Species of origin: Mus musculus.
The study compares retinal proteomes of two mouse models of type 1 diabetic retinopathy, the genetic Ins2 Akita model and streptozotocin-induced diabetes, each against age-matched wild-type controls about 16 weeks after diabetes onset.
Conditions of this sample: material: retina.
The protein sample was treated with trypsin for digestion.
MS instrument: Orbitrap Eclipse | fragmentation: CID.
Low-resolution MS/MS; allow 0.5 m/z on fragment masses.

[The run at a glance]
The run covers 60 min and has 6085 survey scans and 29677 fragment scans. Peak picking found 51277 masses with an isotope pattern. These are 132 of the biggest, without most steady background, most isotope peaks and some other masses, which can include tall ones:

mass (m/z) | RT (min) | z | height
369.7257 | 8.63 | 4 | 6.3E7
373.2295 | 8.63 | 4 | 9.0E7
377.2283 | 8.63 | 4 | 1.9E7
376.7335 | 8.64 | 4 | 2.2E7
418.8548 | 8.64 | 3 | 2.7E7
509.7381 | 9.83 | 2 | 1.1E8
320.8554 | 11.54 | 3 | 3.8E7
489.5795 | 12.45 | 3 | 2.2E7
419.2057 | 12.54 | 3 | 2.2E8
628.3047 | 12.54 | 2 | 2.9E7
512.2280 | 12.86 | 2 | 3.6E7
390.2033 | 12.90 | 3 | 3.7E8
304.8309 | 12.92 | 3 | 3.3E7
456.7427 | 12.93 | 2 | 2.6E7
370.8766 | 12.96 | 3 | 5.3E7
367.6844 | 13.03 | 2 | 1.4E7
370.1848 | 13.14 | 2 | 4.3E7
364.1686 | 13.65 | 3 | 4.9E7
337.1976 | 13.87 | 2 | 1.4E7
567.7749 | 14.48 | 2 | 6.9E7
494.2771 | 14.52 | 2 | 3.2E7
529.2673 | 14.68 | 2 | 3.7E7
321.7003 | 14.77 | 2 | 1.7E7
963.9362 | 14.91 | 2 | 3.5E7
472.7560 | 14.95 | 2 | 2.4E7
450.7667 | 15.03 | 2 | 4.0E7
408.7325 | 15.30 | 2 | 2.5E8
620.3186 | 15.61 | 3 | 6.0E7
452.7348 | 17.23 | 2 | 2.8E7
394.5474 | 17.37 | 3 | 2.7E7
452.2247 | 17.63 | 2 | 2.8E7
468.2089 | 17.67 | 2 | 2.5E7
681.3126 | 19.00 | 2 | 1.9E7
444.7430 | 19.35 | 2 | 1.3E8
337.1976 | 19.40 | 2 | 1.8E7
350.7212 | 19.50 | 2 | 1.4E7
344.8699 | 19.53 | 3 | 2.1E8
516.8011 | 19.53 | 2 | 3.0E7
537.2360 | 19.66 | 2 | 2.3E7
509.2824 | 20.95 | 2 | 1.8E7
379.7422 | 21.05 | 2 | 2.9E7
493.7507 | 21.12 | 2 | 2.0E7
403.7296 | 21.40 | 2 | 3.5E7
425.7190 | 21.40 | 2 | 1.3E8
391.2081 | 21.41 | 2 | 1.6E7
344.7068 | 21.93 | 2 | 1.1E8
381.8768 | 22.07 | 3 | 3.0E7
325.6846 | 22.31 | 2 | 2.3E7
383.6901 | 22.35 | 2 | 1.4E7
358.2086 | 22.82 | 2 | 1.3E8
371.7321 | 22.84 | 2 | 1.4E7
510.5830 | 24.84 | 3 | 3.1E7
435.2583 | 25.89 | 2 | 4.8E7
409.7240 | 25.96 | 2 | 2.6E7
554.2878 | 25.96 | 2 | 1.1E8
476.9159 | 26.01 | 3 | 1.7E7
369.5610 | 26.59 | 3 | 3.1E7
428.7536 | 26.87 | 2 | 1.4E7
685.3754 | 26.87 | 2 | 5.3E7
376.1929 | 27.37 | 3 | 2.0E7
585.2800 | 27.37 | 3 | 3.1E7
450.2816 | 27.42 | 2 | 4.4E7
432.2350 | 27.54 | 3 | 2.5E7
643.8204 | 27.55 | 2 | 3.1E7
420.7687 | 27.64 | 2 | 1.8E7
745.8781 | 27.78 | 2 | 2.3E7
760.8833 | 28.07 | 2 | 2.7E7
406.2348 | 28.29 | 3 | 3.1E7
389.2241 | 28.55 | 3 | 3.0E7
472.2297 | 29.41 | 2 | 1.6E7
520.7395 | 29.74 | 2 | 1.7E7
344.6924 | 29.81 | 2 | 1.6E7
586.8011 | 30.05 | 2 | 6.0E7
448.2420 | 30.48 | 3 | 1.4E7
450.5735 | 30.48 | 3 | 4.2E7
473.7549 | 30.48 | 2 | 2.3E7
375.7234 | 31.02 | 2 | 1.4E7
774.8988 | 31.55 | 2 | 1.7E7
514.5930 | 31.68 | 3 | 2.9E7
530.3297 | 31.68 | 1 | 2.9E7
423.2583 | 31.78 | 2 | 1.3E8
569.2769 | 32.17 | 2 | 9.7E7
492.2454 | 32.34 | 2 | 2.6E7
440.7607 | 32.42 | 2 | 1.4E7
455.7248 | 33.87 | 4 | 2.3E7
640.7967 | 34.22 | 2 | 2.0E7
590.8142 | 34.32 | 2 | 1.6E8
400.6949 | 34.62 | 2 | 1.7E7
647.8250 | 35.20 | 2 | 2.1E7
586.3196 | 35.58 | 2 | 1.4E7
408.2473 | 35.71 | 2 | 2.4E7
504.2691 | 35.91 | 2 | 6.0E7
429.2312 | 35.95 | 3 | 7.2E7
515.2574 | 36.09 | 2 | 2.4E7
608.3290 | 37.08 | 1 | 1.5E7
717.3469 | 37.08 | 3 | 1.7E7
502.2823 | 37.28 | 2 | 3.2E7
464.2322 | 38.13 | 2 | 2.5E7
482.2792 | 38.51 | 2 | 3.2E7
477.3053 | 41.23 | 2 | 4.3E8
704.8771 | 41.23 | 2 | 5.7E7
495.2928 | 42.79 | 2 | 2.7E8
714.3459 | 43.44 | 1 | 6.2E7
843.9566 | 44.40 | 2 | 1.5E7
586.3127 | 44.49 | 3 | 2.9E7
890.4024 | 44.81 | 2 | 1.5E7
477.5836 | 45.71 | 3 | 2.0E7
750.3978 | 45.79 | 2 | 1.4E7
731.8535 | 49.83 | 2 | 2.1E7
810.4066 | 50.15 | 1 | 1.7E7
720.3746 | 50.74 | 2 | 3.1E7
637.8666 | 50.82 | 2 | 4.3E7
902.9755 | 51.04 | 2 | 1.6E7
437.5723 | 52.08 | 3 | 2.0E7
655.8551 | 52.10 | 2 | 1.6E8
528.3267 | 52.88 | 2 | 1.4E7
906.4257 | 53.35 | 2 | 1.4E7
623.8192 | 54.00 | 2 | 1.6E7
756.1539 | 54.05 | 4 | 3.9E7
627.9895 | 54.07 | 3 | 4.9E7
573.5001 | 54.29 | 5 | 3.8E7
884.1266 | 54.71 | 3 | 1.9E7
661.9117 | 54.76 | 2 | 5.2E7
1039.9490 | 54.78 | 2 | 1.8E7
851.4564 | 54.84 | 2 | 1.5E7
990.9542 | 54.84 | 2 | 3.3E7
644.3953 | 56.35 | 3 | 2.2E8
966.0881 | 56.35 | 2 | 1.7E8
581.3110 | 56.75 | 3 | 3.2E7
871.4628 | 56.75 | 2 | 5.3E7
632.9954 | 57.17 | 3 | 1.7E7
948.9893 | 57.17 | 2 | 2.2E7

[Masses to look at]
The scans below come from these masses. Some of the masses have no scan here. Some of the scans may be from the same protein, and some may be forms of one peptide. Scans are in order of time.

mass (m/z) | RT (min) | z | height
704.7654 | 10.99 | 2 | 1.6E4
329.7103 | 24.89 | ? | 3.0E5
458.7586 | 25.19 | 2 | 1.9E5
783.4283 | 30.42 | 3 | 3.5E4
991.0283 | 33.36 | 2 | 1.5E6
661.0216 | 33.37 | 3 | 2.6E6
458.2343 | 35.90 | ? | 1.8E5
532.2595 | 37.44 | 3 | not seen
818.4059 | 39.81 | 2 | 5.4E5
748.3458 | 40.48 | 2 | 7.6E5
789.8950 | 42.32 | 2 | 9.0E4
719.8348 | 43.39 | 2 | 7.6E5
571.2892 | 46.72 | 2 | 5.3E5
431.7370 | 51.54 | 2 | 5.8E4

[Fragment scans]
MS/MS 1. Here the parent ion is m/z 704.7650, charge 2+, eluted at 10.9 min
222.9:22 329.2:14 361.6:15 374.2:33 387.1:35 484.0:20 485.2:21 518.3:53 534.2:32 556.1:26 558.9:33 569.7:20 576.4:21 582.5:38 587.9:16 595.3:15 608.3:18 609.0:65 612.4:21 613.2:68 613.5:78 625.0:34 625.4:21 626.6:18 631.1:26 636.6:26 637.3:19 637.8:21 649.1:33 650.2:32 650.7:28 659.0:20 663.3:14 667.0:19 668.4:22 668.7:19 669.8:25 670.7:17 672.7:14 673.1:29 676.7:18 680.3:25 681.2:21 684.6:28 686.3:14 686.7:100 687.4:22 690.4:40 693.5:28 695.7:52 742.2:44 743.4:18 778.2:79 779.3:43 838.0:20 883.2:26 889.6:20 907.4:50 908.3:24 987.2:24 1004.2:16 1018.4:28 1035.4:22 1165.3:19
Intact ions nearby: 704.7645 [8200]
Identified fragments: y4 at 534.2; y5 at 649.1; y6 at 778.2; y7 at 907.4; y8 at 1035.4; y8++ at 518.3; y9++ at 582.5; b3 at 374.2; b5 at 631.1; b8 at 1004.2; y8-NH3 at 1018.4; b4-H2O at 484.0; b4-NH3 at 485.2; b5-H2O at 613.2; b6-H2O at 742.2; b8-NH3 at 987.2; parent-H2O++ at 695.7; y6 isotope at 779.3; y7 isotope at 908.3
Leading candidate: EDEQEEDEEEK, 0.99

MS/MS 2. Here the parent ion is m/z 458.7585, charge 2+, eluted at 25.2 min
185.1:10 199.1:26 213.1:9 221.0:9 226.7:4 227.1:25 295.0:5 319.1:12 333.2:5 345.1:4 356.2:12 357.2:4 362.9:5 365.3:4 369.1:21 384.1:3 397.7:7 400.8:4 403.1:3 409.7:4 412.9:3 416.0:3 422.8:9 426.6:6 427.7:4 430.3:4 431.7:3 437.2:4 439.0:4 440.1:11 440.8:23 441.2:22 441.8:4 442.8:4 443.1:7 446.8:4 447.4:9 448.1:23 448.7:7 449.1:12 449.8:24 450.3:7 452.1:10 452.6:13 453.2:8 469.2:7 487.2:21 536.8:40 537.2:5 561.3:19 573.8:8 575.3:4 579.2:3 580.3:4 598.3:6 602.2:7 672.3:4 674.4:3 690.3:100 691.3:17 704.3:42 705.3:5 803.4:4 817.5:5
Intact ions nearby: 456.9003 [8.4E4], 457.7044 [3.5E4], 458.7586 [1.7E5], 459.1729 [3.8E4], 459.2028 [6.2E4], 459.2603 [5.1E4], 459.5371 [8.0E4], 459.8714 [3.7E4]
Identified fragments: y3 at 319.1; y4 at 448.1; y5 at 561.3; y6 at 690.3; y7 at 803.4; b2 at 227.1; b3 at 356.2; b4 at 469.2; b5 at 598.3; y6-H2O at 672.3; b5-H2O at 580.3; a2 at 199.1; parent-H2O++ at 449.8; b3 isotope at 357.2; y6 isotope at 691.3
Leading candidate: IIEIEGSR, 0.99

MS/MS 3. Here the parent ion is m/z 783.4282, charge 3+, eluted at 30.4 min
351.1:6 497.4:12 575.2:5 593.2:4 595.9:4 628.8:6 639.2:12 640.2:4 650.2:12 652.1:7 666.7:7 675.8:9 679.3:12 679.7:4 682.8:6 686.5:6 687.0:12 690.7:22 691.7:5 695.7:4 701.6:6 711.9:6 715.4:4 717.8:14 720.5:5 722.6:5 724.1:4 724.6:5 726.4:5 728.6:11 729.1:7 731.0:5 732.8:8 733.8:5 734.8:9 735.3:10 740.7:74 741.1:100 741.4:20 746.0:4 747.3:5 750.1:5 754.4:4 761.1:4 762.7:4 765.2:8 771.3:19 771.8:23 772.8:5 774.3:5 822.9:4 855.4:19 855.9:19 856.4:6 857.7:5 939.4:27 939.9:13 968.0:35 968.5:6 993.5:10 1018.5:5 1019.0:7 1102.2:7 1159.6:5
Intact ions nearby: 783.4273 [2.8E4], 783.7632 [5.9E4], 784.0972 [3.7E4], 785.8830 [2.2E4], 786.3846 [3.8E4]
Identified fragments: y10 at 993.5; y10++ at 497.4; y16++ at 771.8; y20++ at 939.4; y21++ at 968.0; y22++ at 1018.5; y22+++ at 679.3; y24+++ at 741.1; b14 at 1159.6; b15++ at 628.8; b17-H2O++ at 717.8; b8 or y6 at 639.2; y18++ or b20++ at 855.4
Leading candidate: GAPSTGPAPAPGPTPVPASVPRPAAK, 0.90

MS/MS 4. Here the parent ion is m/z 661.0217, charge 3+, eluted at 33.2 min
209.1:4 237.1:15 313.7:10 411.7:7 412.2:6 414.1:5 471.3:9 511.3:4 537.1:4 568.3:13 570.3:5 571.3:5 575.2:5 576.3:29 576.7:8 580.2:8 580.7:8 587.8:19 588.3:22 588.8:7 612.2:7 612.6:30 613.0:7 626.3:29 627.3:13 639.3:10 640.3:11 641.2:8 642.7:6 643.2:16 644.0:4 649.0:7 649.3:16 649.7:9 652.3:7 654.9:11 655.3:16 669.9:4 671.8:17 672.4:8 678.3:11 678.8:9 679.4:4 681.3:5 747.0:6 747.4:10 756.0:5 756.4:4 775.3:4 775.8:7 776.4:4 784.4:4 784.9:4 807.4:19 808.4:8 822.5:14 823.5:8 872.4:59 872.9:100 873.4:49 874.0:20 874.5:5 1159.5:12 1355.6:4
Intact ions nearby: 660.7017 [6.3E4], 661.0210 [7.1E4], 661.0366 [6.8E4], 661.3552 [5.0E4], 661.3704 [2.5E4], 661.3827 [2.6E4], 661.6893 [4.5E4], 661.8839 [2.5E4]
Relative to scan 3, this peptide measures about 367.22 Da lighter. Recurring here: scan 3's b14. Moved by the same mass, divided by the ion's charge: scan 3's y10 to 626.3 (y6 here), y10++ to 313.7 (y6++ here), y16++ to 588.3 (y12++ here), y20++ to 756.0 (y16++ here), y21++ to 784.4 (y17++ here).
Identified fragments: y6 at 626.3; y6++ at 313.7; y8 at 822.5; y8++ at 411.7; y12++ at 588.3; y14++ at 671.8; y16++ at 756.0; y17++ at 784.4; b5 at 414.1; b6 at 471.3; b7 at 568.3; b8 at 639.3; b10 at 807.4; b14 at 1159.5; b14++ at 580.2; b16 at 1355.6; b16++ at 678.3; y16-H2O++ at 747.0; parent-H2O+++ at 655.3; y6 isotope at 627.3; b10 isotope at 808.4; y8 isotope at 823.5
Leading candidate: GAPSTGPAPAPGPTPVPASVPR, 0.90

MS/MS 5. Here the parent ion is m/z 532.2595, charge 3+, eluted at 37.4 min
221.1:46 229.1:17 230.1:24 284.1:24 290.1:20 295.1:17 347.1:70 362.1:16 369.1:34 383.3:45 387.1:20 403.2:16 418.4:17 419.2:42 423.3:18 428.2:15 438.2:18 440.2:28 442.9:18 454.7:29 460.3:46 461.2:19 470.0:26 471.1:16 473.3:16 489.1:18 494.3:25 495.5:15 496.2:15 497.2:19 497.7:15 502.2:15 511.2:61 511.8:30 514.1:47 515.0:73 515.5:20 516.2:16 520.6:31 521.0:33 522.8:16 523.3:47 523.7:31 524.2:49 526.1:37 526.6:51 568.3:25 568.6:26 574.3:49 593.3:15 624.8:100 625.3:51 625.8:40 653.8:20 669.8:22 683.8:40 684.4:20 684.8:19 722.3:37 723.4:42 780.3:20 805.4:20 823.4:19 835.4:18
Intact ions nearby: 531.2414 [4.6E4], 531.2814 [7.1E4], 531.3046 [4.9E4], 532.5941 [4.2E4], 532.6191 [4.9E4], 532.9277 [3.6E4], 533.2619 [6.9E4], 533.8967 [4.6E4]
Identified fragments: y2 at 290.1; y3 at 347.1; y4 at 460.3; y5 at 574.3; y9++ at 489.1; b7 at 805.4; b7++ at 403.2; b8++ at 454.7; b9++ at 511.2; b10++ at 568.6; b11++ at 624.8; parent-H2O+++ at 526.6; y4 isotope at 461.2
Leading candidate: RVEFSGECLNLGDR, 0.99

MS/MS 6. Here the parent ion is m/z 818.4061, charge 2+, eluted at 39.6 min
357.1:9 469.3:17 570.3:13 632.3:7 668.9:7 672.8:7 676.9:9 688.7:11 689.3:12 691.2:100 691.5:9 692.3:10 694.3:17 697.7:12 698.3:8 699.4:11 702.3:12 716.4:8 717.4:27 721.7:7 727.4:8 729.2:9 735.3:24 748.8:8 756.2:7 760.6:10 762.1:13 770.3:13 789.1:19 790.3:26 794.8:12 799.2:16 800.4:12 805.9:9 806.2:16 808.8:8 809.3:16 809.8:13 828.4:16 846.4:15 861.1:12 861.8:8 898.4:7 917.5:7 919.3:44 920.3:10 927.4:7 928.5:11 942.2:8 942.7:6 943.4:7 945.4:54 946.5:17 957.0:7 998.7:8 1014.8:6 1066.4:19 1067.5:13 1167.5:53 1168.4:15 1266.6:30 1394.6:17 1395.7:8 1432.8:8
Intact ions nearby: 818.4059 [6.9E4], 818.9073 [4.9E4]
Identified fragments: y6 at 691.2; y7 at 790.3; y8 at 919.3; y9 at 1066.4; y10 at 1167.5; y11 at 1266.6; y12 at 1394.6; b4 at 469.3; b5 at 570.3; b6 at 717.4; b7 at 846.4; b8 at 945.4; b12 at 1432.8; b6-H2O at 699.4; b7-H2O at 828.4; b8-H2O at 927.4; b8-NH3 at 928.5; a8 at 917.5; parent-H2O++ at 809.3; y8 isotope at 920.3; b8 isotope at 946.5; y9 isotope at 1067.5; y10 isotope at 1168.4; y12 isotope at 1395.7
Leading candidate: LQQVTFEVPTC(+57.02)EGK, 0.99

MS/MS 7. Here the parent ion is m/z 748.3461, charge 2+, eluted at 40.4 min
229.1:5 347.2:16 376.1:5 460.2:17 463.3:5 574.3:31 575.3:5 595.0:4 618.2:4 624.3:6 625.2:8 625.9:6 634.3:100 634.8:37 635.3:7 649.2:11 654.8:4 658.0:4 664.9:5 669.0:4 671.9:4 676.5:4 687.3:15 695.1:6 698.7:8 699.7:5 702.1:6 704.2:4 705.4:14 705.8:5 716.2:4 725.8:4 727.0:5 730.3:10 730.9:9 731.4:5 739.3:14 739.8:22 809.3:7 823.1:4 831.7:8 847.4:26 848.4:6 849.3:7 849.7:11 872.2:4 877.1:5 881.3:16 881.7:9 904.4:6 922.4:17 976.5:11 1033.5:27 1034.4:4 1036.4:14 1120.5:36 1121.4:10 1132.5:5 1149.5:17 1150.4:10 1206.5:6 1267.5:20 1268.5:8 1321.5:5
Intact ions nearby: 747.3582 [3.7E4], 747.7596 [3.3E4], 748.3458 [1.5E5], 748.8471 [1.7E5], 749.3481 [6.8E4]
Against scan 5, this peptide measures about 99.08 Da lighter. Recurring here: scan 5's y3, y4 and y5.
Identified fragments: y3 at 347.2; y4 at 460.2; y5 at 574.3; y6 at 687.3; y7 at 847.4; y8 at 976.5; y9 at 1033.5; y10 at 1120.5; y11 at 1267.5; y11++ at 634.3; y12++ at 698.7; b2 at 229.1; b3 at 376.1; b4 at 463.3; b6 at 649.2; b7 at 809.3; b8 at 922.4; b9 at 1036.4; b10 at 1149.5; b11 at 1206.5; b12 at 1321.5; y11-H2O++ at 625.2; b8-H2O at 904.4; b10-NH3 at 1132.5; parent-H2O++ at 739.3; y5 isotope at 575.3; y7 isotope at 848.4; y9 isotope at 1034.4; y10 isotope at 1121.4; b10 isotope at 1150.4; y11 isotope at 1268.5
Leading candidate: VEFSGEC(+57.02)LNLGDR, 0.99

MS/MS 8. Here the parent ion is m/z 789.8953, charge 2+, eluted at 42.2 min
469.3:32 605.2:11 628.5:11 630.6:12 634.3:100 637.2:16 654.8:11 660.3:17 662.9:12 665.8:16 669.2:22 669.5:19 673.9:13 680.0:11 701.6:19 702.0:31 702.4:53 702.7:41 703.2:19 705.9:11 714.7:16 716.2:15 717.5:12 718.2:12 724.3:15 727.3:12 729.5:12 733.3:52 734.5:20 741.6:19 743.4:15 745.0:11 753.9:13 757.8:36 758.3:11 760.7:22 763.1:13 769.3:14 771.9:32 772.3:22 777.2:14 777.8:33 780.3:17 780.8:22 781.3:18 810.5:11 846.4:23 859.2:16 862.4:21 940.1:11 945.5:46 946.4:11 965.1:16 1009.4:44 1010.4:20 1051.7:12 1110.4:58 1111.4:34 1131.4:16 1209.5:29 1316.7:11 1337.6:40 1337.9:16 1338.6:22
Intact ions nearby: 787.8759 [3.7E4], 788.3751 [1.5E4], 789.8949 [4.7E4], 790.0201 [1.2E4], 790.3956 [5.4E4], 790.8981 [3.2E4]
Against scan 6, the neutral mass is about 57.02 Da lighter. The peaks in common include scan 6's b4, b7 and b8. Shifted by that mass: scan 6's y6 to 634.3, y7 to 733.3, y8 to 862.4, y9 to 1009.4, y10 to 1110.4.
Identified fragments: y6 at 634.3; y7 at 733.3; y8 at 862.4; y9 at 1009.4; y10 at 1110.4; y11 at 1209.5; y11++ at 605.2; y12 at 1337.6; y12++ at 669.5; b4 at 469.3; b7 at 846.4; b8 at 945.5; parent-H2O++ at 780.8; y7 isotope at 734.5; b8 isotope at 946.4; y9 isotope at 1010.4; y10 isotope at 1111.4
Leading candidate: LQQVTFEVPTCEGK, 0.99

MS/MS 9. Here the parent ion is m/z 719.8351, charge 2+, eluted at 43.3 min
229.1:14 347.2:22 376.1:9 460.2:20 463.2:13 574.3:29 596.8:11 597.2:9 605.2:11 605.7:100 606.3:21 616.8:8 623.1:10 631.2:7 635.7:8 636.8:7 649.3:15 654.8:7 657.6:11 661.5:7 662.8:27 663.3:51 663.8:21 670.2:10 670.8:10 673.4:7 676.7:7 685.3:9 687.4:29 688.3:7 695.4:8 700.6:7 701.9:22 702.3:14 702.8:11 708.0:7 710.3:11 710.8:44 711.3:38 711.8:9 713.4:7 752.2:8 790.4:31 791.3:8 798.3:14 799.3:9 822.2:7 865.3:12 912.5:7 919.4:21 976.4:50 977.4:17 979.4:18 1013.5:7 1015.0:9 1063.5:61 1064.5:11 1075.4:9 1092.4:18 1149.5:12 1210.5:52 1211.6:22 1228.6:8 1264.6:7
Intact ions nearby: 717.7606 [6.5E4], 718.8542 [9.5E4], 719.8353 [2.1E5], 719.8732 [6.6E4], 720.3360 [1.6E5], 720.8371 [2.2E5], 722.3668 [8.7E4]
Compared with scan 7, the neutral mass is about 57.02 Da lighter. The peaks in common include that scan's b2, b3, b4, b6, y3, y4, y5 and y6. Moved by the same mass: scan 7's b7 to 752.2, b8 to 865.3, b9 to 979.4, b10 to 1092.4, b11 to 1149.5.
Identified fragments: y3 at 347.2; y4 at 460.2; y5 at 574.3; y6 at 687.4; y7 at 790.4; y8 at 919.4; y9 at 976.4; y10 at 1063.5; y11 at 1210.5; y11++ at 605.7; b2 at 229.1; b3 at 376.1; b4 at 463.2; b6 at 649.3; b7 at 752.2; b8 at 865.3; b9 at 979.4; b10 at 1092.4; b11 at 1149.5; b12 at 1264.6; b6-H2O at 631.2; b10-NH3 at 1075.4; parent-H2O++ at 710.8; y6 isotope at 688.3; y7 isotope at 791.3; y9 isotope at 977.4; y10 isotope at 1064.5; y11 isotope at 1211.6
Leading candidate: VEFSGECLNLGDR, 0.99

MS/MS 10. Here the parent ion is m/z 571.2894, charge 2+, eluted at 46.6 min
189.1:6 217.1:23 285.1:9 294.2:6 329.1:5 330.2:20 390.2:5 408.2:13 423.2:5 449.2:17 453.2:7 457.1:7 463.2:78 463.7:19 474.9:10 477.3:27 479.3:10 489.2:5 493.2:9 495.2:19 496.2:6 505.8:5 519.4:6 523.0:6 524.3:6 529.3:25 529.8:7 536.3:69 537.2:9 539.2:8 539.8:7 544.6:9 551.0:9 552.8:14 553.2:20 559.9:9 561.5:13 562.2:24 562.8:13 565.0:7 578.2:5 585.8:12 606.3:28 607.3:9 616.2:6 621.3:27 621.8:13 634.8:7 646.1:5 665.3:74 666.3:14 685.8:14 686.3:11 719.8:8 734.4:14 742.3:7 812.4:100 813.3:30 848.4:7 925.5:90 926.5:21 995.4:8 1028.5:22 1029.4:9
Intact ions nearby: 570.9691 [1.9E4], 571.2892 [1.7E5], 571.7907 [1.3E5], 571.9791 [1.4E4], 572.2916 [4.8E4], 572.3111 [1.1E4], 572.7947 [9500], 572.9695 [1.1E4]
Identified fragments: y2 at 294.2; y3 at 408.2; y4 at 479.3; y5 at 536.3; y6 at 665.3; y7 at 812.4; y8 at 925.5; y8++ at 463.2; y9 at 1028.5; b2 at 217.1; b3 at 330.2; b4 at 477.3; b5 at 606.3; b7 at 734.4; b8 at 848.4; b9 at 995.4; y3-H2O at 390.2; y9-H2O++ at 505.8; a2 at 189.1; a4 at 449.2; a5 at 578.2; parent-H2O++ at 562.2; y5 isotope at 537.2; b5 isotope at 607.3; y6 isotope at 666.3; y7 isotope at 813.3; y8 isotope at 926.5; y9 isotope at 1029.4
Leading candidate: ICLFEGANFK, 0.99

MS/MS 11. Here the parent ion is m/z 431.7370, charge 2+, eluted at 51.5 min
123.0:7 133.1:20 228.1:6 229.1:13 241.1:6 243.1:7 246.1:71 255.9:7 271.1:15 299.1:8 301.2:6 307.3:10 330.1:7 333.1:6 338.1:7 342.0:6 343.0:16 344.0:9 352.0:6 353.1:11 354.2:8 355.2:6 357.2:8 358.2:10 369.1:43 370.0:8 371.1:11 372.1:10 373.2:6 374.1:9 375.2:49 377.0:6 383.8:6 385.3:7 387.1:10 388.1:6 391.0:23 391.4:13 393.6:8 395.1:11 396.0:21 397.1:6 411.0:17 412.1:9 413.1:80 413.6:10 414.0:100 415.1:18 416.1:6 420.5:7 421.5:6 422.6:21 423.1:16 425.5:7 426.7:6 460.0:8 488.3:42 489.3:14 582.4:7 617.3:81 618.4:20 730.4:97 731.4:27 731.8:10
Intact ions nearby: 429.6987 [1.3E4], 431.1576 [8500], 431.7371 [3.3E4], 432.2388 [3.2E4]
Identified fragments: y1 at 133.1; y2 at 246.1; y4 at 488.3; b5 at 617.3; b6 at 730.4; y2-NH3 at 229.1; b3-H2O or y3-H2O at 357.2; b3-NH3 or y3-NH3 at 358.2; y3 or b3 at 375.2; parent-H2O++ at 422.6; y4 isotope at 489.3; b5 isotope at 618.4; b6 isotope at 731.4
Leading candidate: VQFLELN, 0.95

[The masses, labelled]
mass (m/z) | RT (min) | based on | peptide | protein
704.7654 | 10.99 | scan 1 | EDEQEEDEEEK | Cngb1
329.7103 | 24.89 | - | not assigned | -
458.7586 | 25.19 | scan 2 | IIEIEGSR | Bfsp1
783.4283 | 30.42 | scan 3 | GAPSTGPAPAPGPTPVPASVPRPAAK | Crybb1
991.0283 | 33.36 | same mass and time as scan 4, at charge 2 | GAPSTGPAPAPGPTPVPASVPR | Crybb1
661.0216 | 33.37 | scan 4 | GAPSTGPAPAPGPTPVPASVPR | Crybb1
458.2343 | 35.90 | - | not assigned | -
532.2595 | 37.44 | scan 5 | RVEFSGECLNLGDR | Crybb1
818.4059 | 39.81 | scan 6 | LQQVTFEVPTC(+57.02)EGK | Synpr
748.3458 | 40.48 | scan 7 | VEFSGEC(+57.02)LNLGDR | Crybb1
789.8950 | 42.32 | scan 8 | LQQVTFEVPTCEGK | Synpr
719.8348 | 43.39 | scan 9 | VEFSGECLNLGDR | Crybb1
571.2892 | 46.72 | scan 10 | ICLFEGANFK | Crybb1
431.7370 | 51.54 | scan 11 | VQFLELN | Gnat1 (or a close relative)

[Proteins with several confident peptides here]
- Scans 3, 4, 5, 7, 9 and 10: 5 peptides of Beta-crystallin B1 (Crybb1, Q9WVJ5). These scans cover residues 23-48, 71-84 and 149-158 of its 250 residues.